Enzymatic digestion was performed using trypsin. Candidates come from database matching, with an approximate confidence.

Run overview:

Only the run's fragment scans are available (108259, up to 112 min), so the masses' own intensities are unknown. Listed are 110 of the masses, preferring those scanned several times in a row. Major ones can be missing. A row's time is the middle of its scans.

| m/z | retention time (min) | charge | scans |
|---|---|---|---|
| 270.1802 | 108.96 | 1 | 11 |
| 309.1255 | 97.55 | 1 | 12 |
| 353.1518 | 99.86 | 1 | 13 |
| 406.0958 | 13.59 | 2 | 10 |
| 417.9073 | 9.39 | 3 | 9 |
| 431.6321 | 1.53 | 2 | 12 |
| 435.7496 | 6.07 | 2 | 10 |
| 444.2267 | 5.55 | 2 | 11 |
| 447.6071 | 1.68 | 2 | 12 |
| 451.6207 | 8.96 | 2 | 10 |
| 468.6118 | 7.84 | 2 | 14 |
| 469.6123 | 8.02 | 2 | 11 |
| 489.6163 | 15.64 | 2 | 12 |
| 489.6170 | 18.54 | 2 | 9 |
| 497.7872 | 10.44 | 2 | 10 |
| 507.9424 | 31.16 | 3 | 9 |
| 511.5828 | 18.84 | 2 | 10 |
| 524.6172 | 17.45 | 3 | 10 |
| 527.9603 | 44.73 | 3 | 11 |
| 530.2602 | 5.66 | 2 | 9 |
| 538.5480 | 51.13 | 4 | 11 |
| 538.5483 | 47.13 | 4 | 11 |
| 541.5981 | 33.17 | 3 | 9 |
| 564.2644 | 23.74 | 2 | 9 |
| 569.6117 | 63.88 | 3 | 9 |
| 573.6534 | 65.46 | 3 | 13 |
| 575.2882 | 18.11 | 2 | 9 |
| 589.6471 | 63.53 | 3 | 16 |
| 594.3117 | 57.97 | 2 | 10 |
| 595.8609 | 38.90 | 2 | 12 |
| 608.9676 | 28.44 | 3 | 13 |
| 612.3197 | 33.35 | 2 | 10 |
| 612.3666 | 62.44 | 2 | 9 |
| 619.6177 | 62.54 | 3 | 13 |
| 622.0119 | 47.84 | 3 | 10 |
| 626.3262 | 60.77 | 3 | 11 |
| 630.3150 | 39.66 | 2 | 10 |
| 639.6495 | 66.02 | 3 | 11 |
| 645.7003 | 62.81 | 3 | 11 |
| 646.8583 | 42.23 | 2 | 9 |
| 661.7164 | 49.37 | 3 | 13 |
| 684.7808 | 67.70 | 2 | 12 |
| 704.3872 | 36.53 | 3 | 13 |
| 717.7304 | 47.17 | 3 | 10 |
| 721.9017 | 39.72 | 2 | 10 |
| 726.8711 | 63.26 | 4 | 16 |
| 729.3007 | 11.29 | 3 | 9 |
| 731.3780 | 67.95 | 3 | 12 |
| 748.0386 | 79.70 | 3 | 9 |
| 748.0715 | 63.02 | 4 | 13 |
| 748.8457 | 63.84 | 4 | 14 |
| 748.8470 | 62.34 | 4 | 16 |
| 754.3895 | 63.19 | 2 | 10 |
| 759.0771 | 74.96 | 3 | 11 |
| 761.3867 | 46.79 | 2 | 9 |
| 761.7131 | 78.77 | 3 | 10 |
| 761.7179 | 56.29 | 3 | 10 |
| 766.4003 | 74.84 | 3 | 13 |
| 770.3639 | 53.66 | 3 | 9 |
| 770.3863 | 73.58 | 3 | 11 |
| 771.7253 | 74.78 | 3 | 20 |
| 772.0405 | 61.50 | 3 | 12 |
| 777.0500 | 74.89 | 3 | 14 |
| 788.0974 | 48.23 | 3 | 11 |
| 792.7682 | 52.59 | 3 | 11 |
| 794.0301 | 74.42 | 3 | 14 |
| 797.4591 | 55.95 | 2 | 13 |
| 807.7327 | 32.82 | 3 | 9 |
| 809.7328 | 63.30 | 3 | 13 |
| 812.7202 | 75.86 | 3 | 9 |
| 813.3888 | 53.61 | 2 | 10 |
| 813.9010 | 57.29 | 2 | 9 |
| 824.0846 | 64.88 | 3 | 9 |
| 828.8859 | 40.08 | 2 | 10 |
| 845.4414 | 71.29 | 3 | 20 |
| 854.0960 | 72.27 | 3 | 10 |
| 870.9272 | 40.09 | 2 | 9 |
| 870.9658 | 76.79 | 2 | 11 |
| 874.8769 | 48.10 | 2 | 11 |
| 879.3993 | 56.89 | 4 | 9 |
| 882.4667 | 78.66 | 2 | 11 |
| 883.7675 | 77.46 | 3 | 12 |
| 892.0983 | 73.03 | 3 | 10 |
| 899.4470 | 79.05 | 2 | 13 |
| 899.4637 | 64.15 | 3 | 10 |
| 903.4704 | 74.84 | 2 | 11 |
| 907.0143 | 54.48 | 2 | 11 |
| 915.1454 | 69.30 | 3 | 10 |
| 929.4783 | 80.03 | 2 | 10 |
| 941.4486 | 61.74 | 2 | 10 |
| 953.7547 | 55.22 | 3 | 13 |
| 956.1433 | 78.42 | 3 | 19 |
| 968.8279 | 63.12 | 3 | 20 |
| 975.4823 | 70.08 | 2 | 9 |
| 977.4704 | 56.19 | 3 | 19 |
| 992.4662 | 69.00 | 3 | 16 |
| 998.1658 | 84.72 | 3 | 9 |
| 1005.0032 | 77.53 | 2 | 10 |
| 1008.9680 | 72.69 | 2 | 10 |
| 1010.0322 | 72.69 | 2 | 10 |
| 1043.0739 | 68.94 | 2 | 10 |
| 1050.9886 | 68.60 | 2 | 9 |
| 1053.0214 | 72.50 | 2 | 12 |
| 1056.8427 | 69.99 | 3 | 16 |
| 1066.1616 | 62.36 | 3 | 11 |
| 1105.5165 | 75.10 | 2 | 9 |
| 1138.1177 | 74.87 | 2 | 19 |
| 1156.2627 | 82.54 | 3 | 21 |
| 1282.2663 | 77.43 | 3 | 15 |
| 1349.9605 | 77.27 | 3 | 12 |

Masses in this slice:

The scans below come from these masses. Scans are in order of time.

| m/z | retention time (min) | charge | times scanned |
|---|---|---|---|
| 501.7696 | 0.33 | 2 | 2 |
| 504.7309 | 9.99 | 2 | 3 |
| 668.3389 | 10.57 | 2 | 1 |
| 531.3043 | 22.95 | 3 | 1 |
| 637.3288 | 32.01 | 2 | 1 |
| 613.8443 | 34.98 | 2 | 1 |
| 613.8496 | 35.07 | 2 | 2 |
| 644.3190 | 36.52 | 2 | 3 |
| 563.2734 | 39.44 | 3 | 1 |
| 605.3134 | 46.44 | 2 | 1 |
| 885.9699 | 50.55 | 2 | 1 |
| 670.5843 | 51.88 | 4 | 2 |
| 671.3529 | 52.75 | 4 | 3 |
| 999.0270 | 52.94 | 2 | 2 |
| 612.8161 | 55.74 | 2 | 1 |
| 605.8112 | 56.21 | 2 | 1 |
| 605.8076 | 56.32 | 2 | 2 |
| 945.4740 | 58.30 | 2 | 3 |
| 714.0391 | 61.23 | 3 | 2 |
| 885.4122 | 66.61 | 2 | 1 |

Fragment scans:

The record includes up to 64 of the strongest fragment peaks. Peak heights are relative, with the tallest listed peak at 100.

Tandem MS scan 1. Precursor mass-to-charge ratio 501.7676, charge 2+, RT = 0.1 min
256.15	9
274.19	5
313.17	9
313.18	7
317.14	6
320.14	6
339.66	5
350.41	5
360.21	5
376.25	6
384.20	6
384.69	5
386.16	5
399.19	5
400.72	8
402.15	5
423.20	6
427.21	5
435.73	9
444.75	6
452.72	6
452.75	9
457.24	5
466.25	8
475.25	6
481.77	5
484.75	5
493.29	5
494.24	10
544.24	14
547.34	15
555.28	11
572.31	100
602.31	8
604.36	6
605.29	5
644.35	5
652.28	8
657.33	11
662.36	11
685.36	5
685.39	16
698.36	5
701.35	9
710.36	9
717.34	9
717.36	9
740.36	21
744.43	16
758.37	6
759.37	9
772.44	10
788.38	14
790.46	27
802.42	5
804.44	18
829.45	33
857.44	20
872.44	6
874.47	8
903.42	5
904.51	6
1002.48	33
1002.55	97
Best match: ATGSLPDGRK selected as M+1, probability 99%
Peak identities: [(475.25, "y4"), (572.31, "y5"), (685.39, "y6"), (772.44, "y7"), (829.45, "y8"), (317.14, "b4"), (555.28, "y5-17"), (457.24, "y9-17(2+)")]

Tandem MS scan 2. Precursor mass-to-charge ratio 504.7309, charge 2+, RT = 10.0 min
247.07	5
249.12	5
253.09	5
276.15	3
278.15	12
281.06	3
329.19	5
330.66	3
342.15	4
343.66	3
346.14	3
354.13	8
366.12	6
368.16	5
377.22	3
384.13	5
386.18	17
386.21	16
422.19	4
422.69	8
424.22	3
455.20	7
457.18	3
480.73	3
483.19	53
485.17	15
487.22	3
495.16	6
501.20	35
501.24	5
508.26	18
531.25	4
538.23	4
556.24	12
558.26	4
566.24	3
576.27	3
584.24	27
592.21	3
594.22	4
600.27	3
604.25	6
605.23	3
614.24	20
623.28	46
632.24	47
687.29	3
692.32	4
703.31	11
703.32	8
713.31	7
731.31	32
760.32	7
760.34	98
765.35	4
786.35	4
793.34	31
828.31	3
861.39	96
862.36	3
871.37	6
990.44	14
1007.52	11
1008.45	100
Best match: FTHDMVMK, probability 99%
Peak identities: [(278.15, "y2"), (377.22, "y3"), (508.26, "y4"), (623.28, "y5"), (760.34, "y6"), (861.39, "y7"), (249.12, "b2"), (386.18, "b3"), (501.20, "b4"), (632.24, "b5"), (731.31, "b6"), (862.36, "b7"), (422.19, "y7-18(2+)"), (368.16, "b3-18"), (483.19, "b4-18"), (614.24, "b5-18"), (713.31, "b6-18"), (604.25, "a5"), (703.32, "a6"), (1008.45, "precursor"), (247.07, "internal-DM"), (346.14, "internal-DMV"), (384.13, "internal-HDM"), (485.17, "internal-THDM")]

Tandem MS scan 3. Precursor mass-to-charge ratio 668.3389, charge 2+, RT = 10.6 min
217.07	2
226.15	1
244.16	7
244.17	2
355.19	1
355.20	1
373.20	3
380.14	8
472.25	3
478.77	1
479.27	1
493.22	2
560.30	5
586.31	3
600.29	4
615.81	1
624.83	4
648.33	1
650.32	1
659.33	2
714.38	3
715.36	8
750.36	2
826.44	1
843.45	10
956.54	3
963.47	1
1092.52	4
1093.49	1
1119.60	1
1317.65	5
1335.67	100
Best match: SEYIKENVEPK, probability 99%
Peak identities: [(244.16, "y2"), (373.20, "y3"), (586.31, "y5"), (715.36, "y6"), (843.45, "y7"), (956.54, "y8"), (478.77, "y8(2+)"), (1119.60, "y9"), (560.30, "y9(2+)"), (624.83, "y10(2+)"), (380.14, "b3"), (493.22, "b4"), (750.36, "b6"), (963.47, "b8"), (1092.52, "b9"), (226.15, "y2-18"), (355.20, "y3-18"), (826.44, "y7-17"), (615.81, "y10-18(2+)"), (659.33, "precursor-18(2+)"), (1335.67, "precursor")]

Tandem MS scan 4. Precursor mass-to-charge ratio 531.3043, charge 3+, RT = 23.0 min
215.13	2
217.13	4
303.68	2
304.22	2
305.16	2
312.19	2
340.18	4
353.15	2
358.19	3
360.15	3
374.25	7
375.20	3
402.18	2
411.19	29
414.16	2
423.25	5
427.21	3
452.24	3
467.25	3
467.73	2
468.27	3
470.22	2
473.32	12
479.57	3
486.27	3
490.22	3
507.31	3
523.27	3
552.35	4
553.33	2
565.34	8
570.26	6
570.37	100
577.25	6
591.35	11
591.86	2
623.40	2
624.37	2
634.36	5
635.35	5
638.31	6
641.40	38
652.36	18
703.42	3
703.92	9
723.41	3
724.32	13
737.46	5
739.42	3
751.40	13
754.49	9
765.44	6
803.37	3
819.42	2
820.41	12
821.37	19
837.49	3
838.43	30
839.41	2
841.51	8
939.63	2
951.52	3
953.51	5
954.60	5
Best match: GEPKPELSLAPVAKR, probability 99%
Peak identities: [(374.25, "y3"), (473.32, "y4"), (570.37, "y5"), (641.40, "y6"), (754.49, "y7"), (841.51, "y8"), (954.60, "y9"), (703.42, "y13(2+)"), (638.31, "b6"), (751.40, "b7"), (838.43, "b8"), (951.52, "b9"), (737.46, "y7-17"), (820.41, "b8-18"), (467.25, "b9-18(2+)"), (340.18, "internal-PEL"), (652.36, "internal-PKPELS")]

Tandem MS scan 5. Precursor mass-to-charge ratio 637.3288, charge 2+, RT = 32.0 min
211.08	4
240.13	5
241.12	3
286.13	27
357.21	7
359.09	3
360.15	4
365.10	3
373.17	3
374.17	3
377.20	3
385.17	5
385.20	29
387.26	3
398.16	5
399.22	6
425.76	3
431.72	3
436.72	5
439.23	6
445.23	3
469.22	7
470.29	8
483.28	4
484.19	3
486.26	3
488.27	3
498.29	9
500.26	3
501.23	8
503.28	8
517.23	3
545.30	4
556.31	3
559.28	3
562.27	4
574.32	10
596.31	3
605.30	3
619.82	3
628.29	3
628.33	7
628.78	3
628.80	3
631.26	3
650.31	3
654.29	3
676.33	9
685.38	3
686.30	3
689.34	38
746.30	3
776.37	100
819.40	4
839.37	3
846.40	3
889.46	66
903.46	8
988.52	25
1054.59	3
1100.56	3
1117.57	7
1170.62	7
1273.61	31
Best match: GVEVISDANLEK, probability 99%
Peak identities: [(503.28, "y4"), (574.32, "y5"), (689.34, "y6"), (776.37, "y7"), (889.46, "y8"), (445.23, "y8(2+)"), (988.52, "y9"), (1117.57, "y10"), (559.28, "y10(2+)"), (286.13, "b3"), (385.20, "b4"), (498.29, "b5"), (486.26, "y4-17"), (556.31, "y5-18"), (436.72, "y8-17(2+)"), (1100.56, "y10-17"), (357.21, "a4"), (628.33, "precursor-18(2+)")]

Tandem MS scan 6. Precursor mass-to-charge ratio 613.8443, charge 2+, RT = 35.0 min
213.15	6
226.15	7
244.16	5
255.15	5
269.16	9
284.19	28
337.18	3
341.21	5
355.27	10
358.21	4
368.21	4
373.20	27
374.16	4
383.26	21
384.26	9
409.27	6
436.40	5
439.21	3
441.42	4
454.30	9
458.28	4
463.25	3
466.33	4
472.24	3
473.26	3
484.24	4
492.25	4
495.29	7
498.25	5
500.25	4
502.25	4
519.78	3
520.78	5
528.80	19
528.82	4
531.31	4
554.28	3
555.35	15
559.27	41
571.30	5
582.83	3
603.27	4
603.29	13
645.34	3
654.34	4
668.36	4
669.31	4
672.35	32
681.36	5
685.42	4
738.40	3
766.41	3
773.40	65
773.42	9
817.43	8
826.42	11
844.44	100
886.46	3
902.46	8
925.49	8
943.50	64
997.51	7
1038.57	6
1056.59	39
Best match: AVIVATLGEPEK, probability 99%
Peak identities: [(373.20, "y3"), (502.25, "y4"), (559.27, "y5"), (672.35, "y6"), (773.40, "y7"), (844.44, "y8"), (943.50, "y9"), (1056.59, "y10"), (528.80, "y10(2+)"), (284.19, "b3"), (383.26, "b4"), (454.30, "b5"), (555.35, "b6"), (484.24, "y4-18"), (654.34, "y6-18"), (826.42, "y8-18"), (925.49, "y9-18"), (463.25, "y9-18(2+)"), (1038.57, "y10-18"), (519.78, "y10-18(2+)"), (355.27, "a4")]

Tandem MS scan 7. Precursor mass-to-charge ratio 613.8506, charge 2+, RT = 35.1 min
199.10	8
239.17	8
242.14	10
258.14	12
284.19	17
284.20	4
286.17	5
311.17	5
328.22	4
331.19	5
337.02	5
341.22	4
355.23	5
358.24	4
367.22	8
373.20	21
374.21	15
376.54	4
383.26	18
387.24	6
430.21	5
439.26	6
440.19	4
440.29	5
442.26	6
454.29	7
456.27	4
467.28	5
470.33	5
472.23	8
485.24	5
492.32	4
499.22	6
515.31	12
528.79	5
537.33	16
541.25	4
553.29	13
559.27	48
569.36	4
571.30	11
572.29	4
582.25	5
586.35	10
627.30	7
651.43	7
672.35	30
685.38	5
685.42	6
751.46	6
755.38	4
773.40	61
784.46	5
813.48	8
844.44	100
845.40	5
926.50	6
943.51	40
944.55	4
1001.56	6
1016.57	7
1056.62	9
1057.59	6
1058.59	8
The same precursor as scan 6 and at about the same time. Shared peaks include that scan's b5, y3, y5, y6, y7, y8, y9 and y10(2+).
Best match: AVIVATLGEPEK, probability 90%
Peak identities: [(373.20, "y3"), (559.27, "y5"), (672.35, "y6"), (773.40, "y7"), (844.44, "y8"), (943.51, "y9"), (528.79, "y10(2+)"), (284.19, "b3"), (383.26, "b4"), (454.29, "b5"), (258.14, "y2-18"), (755.38, "y7-18"), (926.50, "y9-17"), (537.33, "b6-18"), (286.17, "internal-ATL")]

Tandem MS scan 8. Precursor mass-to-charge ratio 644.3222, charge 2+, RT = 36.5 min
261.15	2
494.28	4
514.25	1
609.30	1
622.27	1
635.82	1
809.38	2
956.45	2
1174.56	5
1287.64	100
Best match: LFAFAEDYRR, probability 99%
Peak identities: [(494.28, "y3"), (609.30, "y4"), (809.38, "y6"), (956.45, "y7"), (514.25, "y8(2+)"), (1174.56, "y9"), (261.15, "b2"), (635.82, "precursor-17(2+)"), (1287.64, "precursor")]

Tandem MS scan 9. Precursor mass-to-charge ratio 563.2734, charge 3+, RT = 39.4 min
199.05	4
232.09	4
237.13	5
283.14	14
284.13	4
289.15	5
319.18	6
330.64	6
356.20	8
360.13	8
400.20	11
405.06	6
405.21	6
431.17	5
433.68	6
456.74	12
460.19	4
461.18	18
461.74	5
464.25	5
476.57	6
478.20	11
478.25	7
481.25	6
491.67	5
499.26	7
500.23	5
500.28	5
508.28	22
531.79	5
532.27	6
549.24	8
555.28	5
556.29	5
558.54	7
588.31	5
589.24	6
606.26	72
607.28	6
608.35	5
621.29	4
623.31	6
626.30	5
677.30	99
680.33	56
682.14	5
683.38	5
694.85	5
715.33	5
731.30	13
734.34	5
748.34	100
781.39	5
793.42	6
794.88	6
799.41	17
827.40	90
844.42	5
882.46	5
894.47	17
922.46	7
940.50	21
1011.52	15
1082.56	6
Best match: GTLHVGDFIAAGAC(+57.02)NGK, probability 90%
Peak identities: [(478.20, "y4"), (549.24, "y5"), (606.26, "y6"), (677.30, "y7"), (748.34, "y8"), (508.28, "b5"), (680.33, "b7"), (827.40, "b8"), (940.50, "b9"), (1011.52, "b10"), (1082.56, "b11"), (460.19, "y4-18"), (461.18, "y4-17"), (589.24, "y6-17"), (330.64, "y7-17(2+)"), (731.30, "y8-17"), (405.21, "b8-18(2+)"), (922.46, "b9-18"), (461.74, "b9-18(2+)"), (734.34, "b15-17(2+)"), (799.41, "a8")]

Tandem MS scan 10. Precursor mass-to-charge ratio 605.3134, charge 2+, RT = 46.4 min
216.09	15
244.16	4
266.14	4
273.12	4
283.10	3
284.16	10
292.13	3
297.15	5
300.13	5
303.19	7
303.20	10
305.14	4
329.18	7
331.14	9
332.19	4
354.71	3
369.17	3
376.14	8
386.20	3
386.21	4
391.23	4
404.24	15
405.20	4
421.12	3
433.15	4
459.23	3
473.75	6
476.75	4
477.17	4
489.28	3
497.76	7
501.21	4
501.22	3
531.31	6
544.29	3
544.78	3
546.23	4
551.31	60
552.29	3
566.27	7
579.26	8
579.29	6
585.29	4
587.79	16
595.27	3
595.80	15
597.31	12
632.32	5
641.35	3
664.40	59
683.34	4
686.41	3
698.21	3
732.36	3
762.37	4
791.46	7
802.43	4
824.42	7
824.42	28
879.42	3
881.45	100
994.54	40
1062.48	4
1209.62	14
Best match: TNIGC(+57.02)IFTGVK, probability 99%
Peak identities: [(303.20, "y3"), (404.24, "y4"), (551.31, "y5"), (664.40, "y6"), (824.42, "y7"), (881.45, "y8"), (994.54, "y9"), (497.76, "y9(2+)"), (216.09, "b2"), (329.18, "b3"), (386.20, "b4"), (546.23, "b5"), (369.17, "b4-17"), (331.14, "internal-IGC(+57.02)")]

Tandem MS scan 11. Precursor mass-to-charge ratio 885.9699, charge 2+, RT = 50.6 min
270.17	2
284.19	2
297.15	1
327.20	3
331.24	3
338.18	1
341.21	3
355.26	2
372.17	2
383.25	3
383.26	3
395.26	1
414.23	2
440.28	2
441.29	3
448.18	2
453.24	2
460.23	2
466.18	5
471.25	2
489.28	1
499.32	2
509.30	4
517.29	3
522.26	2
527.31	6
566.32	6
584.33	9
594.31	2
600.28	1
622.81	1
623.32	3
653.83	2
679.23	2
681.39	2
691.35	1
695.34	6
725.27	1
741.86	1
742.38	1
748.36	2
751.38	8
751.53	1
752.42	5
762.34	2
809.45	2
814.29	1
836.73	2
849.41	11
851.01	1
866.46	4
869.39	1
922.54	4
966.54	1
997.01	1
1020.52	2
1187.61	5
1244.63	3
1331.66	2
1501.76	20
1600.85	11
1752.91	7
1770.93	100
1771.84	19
Best match: not identified

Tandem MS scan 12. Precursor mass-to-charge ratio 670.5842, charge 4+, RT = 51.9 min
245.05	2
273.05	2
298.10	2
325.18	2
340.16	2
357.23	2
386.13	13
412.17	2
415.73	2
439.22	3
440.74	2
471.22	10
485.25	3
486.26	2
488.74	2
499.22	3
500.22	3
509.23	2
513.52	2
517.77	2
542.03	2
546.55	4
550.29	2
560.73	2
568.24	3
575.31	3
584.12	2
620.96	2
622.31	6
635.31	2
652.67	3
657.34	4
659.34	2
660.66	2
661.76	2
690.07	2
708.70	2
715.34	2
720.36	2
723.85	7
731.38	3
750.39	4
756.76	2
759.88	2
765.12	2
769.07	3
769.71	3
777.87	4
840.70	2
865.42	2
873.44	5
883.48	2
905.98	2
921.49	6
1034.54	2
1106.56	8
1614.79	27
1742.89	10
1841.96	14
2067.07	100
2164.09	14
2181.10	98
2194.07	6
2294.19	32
Best match: C(+39.99)ELINPQVKPAPQDLQDKHYFR, probability 75% or anything else, probability 25%
Peak identities: [(485.25, "y3"), (622.31, "y4"), (750.39, "y5"), (865.42, "y6"), (1106.56, "y8"), (723.85, "y11(2+)"), (1614.79, "y13"), (1742.89, "y14"), (1841.96, "y15"), (921.49, "y15(2+)"), (657.34, "y16(3+)"), (2067.07, "y17"), (2181.10, "y18"), (2294.19, "y19"), (273.05, "b2"), (386.13, "b3"), (499.22, "b4"), (488.74, "y7-17(2+)"), (715.34, "y11-17(2+)"), (2164.09, "y18-17"), (245.05, "a2"), (471.22, "a4"), (340.16, "internal-NPQ"), (509.23, "internal-PAPQD")]

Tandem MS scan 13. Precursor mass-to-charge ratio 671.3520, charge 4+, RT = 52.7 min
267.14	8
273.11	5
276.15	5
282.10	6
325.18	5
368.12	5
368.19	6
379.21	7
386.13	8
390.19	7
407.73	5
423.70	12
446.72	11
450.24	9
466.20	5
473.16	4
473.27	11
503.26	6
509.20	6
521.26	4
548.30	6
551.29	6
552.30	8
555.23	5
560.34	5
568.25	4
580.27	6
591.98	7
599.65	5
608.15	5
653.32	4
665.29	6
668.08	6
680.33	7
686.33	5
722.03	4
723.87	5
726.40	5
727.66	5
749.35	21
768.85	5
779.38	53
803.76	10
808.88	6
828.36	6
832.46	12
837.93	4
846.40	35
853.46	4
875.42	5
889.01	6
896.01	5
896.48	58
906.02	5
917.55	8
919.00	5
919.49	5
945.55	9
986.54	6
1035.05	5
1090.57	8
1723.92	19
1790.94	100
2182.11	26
Best match: none found

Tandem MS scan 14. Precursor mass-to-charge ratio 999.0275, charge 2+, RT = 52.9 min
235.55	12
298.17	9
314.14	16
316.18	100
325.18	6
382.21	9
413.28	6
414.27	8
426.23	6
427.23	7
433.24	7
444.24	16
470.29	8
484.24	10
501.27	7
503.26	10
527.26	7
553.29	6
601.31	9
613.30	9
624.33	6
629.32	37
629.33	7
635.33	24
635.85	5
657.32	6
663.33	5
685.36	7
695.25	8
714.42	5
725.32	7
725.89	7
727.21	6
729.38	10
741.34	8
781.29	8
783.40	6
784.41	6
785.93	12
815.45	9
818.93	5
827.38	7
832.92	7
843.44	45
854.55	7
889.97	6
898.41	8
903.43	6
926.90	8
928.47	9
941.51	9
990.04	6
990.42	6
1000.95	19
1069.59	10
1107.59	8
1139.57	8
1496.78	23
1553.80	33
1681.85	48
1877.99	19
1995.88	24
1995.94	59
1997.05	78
Best match: SILVGDKEVQEAVQGQPVT, probability 99%
Peak identities: [(316.18, "y3"), (444.24, "y4"), (501.27, "y5"), (629.32, "y6"), (928.47, "y9"), (413.28, "b4"), (470.29, "b5"), (941.51, "b9"), (1069.59, "b10"), (635.33, "b12(2+)"), (1496.78, "b14"), (1553.80, "b15"), (1681.85, "b16"), (889.97, "b17(2+)"), (1877.99, "b18"), (298.17, "y3-18"), (426.23, "y4-18"), (484.24, "y5-17"), (832.92, "b16-17(2+)"), (990.04, "precursor-18(2+)"), (314.14, "internal-QGQ"), (325.18, "internal-QPV")]

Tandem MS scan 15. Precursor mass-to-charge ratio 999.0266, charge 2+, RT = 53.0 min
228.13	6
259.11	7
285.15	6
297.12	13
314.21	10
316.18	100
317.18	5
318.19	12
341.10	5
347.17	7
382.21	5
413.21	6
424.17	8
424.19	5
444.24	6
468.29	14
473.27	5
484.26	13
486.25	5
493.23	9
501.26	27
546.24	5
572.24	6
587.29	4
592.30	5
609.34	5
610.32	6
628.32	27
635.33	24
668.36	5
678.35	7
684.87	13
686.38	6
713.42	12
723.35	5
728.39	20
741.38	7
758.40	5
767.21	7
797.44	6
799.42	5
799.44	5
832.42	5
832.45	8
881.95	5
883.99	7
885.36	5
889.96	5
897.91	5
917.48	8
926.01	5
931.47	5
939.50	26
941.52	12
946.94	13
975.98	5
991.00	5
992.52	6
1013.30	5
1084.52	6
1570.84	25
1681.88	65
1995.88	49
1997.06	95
Same precursor as scan 14 and at about the same time. Recurring here: that scan's b9, b12(2+), b16, b17(2+), y3 and y4.
Best match: SILVGDKEVQEAVQGQPVT, probability 99%
Peak identities: [(316.18, "y3"), (444.24, "y4"), (501.26, "y5"), (728.39, "y7"), (799.44, "y8"), (314.21, "b3"), (713.42, "b7"), (941.52, "b9"), (635.33, "b12(2+)"), (684.87, "b13(2+)"), (1681.88, "b16"), (889.96, "b17(2+)"), (939.50, "b18(2+)"), (832.42, "b16-18(2+)"), (382.21, "internal-GQPV")]

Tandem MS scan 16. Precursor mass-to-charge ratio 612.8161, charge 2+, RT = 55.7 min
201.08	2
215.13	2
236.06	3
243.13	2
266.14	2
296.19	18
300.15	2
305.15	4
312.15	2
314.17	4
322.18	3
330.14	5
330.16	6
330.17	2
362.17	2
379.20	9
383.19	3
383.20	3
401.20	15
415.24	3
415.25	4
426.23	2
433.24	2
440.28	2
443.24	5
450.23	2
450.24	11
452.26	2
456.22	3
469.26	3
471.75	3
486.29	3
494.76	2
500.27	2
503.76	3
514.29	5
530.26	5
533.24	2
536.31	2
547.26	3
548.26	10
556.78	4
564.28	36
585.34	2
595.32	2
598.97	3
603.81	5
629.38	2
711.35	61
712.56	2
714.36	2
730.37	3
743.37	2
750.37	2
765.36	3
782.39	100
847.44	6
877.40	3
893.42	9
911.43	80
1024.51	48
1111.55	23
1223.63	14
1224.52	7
Best match: no reliable match

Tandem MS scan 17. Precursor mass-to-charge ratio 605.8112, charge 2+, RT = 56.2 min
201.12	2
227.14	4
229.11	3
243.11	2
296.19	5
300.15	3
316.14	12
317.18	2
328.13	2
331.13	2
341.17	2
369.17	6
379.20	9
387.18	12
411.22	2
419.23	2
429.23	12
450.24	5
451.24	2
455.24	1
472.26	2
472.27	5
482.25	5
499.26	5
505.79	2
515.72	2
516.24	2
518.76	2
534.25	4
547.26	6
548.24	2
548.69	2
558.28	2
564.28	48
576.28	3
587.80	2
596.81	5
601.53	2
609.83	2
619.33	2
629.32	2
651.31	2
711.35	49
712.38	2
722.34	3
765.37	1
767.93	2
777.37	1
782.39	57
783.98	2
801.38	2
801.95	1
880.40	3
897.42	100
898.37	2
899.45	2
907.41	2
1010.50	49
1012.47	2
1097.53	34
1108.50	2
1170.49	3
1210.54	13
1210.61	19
Best match: ISIDAFNAGFR, probability 99%
Peak identities: [(379.20, "y3"), (450.24, "y4"), (564.28, "y5"), (711.35, "y6"), (782.39, "y7"), (897.42, "y8"), (1010.50, "y9"), (1097.53, "y10"), (201.12, "b2"), (429.23, "b4"), (547.26, "y5-17"), (765.37, "y7-17"), (880.40, "y8-17"), (296.19, "b3-18"), (411.22, "b4-18"), (482.25, "b5-18"), (629.32, "b6-18"), (596.81, "precursor-18(2+)"), (1210.61, "precursor"), (243.11, "internal-NAG"), (387.18, "internal-SIDA")]

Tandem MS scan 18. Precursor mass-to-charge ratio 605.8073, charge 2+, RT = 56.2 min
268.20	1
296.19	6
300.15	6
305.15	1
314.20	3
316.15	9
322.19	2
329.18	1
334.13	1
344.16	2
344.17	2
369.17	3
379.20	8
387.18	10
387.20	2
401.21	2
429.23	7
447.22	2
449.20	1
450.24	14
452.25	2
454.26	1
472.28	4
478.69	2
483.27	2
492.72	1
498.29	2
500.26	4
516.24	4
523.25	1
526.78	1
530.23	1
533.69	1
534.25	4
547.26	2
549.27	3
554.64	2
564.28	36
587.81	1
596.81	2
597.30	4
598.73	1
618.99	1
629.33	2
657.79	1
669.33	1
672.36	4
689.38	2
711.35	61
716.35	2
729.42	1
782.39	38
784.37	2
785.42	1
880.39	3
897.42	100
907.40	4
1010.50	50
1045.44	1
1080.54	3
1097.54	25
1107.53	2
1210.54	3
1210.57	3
The same precursor as scan 17 and at about the same time. Shared peaks include that scan's y3, y4, y5, y6, y7, y8, y9 and y10.
Best match: ISIDAFNAGFR, probability 99%
Peak identities: [(322.19, "y2"), (379.20, "y3"), (450.24, "y4"), (564.28, "y5"), (711.35, "y6"), (782.39, "y7"), (897.42, "y8"), (449.20, "y8(2+)"), (1010.50, "y9"), (1097.54, "y10"), (549.27, "y10(2+)"), (314.20, "b3"), (429.23, "b4"), (500.26, "b5"), (305.15, "y2-17"), (547.26, "y5-17"), (880.39, "y8-17"), (296.19, "b3-18"), (629.33, "b6-18"), (596.81, "precursor-18(2+)"), (597.30, "precursor-17(2+)"), (300.15, "internal-IDA"), (316.15, "internal-SID"), (387.18, "internal-SIDA"), (447.22, "internal-IDAF")]

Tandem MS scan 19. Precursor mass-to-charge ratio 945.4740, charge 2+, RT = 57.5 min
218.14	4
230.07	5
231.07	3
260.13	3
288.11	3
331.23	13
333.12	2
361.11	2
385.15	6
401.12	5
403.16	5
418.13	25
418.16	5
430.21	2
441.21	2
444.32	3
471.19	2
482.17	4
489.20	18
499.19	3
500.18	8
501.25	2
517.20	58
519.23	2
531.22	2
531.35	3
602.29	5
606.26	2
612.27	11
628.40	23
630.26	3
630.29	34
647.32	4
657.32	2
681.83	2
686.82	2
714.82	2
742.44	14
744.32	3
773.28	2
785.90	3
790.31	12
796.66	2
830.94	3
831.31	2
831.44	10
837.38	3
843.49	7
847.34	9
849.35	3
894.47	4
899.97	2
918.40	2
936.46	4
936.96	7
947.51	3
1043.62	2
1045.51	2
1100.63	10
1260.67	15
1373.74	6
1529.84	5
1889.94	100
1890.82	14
Best match: NDMGVIC(+57.02)GVTTNPSLIAK, probability 99%
Peak identities: [(331.23, "y3"), (444.32, "y4"), (531.35, "y5"), (628.40, "y6"), (742.44, "y7"), (843.49, "y8"), (1043.62, "y10"), (1100.63, "y11"), (1260.67, "y12"), (1373.74, "y13"), (1529.84, "y15"), (830.94, "y16(2+)"), (230.07, "b2"), (361.11, "b3"), (418.13, "b4"), (517.20, "b5"), (630.29, "b6"), (790.31, "b7"), (847.34, "b8"), (401.12, "b4-17"), (499.19, "b5-18"), (500.18, "b5-17"), (612.27, "b6-18"), (773.28, "b7-17"), (333.12, "a3"), (602.29, "a6"), (936.46, "precursor-18(2+)"), (936.96, "precursor-17(2+)"), (1889.94, "precursor"), (403.16, "internal-DMGV")]

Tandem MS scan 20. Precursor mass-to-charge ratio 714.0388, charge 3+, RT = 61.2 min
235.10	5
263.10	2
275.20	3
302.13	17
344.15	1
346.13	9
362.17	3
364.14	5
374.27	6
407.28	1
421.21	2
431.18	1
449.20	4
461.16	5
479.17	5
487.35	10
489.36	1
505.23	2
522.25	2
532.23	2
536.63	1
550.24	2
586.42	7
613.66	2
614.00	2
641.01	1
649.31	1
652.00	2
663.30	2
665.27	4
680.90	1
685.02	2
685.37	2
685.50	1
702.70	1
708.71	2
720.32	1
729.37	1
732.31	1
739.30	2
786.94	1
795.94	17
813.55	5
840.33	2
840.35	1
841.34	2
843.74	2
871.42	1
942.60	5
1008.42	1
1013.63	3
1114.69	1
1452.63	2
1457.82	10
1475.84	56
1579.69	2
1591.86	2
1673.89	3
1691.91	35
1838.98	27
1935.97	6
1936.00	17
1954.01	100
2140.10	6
Best match: SVDFTDPYTTAEQVVIVKK, probability 99%
Peak identities: [(275.20, "y2"), (374.27, "y3"), (487.35, "y4"), (586.42, "y5"), (685.50, "y6"), (813.55, "y7"), (407.28, "y7(2+)"), (942.60, "y8"), (1013.63, "y9"), (1114.69, "y10"), (1475.84, "y13"), (795.94, "y14(2+)"), (1691.91, "y15"), (1838.98, "y16"), (1954.01, "y17"), (652.00, "y17(3+)"), (685.02, "y18(3+)"), (302.13, "b3"), (449.20, "b4"), (550.24, "b5"), (665.27, "b6"), (680.90, "y12-18(2+)"), (1457.82, "y13-18"), (786.94, "y14-18(2+)"), (1673.89, "y15-18"), (1936.00, "y17-18"), (532.23, "b5-18"), (1008.42, "b9-18"), (421.21, "a4"), (522.25, "a5"), (2140.10, "precursor"), (362.17, "internal-VDF"), (479.17, "internal-DFTD"), (663.30, "internal-PYTTAE")]

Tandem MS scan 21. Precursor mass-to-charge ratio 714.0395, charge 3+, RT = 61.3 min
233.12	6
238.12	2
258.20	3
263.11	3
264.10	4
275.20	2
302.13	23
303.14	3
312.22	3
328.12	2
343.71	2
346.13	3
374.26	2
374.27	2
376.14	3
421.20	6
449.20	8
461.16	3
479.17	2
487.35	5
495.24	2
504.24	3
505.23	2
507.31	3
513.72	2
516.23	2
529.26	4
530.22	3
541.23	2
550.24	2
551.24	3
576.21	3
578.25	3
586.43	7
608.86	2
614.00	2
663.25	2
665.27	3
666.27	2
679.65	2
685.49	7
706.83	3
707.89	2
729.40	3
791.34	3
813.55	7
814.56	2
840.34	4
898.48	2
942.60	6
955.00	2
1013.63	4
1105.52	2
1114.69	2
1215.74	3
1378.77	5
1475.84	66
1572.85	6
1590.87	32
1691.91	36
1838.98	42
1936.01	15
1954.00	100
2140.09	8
The same precursor as scan 20 and at about the same time. The peaks in common include scan 20's y7, y8, y9, y10, y13, y15, y16 and y17.
Best match: SVDFTDPYTTAEQVVIVKK, probability 99%
Peak identities: [(374.27, "y3"), (487.35, "y4"), (586.43, "y5"), (685.49, "y6"), (813.55, "y7"), (942.60, "y8"), (1013.63, "y9"), (507.31, "y9(2+)"), (1114.69, "y10"), (1215.74, "y11"), (1378.77, "y12"), (1475.84, "y13"), (1590.87, "y14"), (1691.91, "y15"), (1838.98, "y16"), (1954.00, "y17"), (302.13, "b3"), (449.20, "b4"), (550.24, "b5"), (665.27, "b6"), (1572.85, "y14-18"), (1936.01, "y17-18"), (2140.09, "precursor"), (312.22, "internal-VVI")]

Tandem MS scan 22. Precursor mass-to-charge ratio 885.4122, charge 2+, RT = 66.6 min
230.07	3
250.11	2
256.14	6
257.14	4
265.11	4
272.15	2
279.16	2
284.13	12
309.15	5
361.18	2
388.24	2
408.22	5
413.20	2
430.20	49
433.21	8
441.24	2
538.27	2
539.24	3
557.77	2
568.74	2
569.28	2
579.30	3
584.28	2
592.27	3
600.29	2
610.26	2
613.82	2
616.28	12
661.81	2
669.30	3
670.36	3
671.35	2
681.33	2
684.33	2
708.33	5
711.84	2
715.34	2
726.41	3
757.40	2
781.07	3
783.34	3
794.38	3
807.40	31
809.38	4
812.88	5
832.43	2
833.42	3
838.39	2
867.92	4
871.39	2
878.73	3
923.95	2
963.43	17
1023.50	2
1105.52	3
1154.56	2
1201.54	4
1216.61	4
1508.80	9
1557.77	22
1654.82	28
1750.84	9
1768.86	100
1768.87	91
Best match: VVHGEDAVPYSWPWQ, probability 45% or anything else, probability 55%
Peak identities: [(430.20, "y3"), (616.28, "y4"), (963.43, "y7"), (708.33, "b7"), (807.40, "b8"), (1154.56, "b11"), (661.81, "b12-18(2+)")]

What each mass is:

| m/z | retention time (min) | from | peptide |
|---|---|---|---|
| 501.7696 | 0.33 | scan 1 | ATGSLPDGRK selected as M+1 |
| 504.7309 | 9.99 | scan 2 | FTHDMVMK |
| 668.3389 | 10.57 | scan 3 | SEYIKENVEPK |
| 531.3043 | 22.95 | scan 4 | GEPKPELSLAPVAKR |
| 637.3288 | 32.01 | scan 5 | GVEVISDANLEK |
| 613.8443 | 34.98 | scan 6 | AVIVATLGEPEK |
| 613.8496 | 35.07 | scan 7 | AVIVATLGEPEK |
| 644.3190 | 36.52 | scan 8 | LFAFAEDYRR |
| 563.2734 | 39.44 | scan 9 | GTLHVGDFIAAGAC(+57.02)NGK |
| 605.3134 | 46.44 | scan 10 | TNIGC(+57.02)IFTGVK |
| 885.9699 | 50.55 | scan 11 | unlabelled |
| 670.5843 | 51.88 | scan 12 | C(+39.99)ELINPQVKPAPQDLQDKHYFR (uncertain) |
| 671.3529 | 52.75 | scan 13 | unlabelled |
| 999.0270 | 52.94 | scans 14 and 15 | SILVGDKEVQEAVQGQPVT |
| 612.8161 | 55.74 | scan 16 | unlabelled |
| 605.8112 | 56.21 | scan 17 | ISIDAFNAGFR |
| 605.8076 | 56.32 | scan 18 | ISIDAFNAGFR |
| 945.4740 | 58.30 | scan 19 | NDMGVIC(+57.02)GVTTNPSLIAK |
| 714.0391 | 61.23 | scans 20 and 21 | SVDFTDPYTTAEQVVIVKK |
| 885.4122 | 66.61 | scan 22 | VVHGEDAVPYSWPWQ (only a guess) |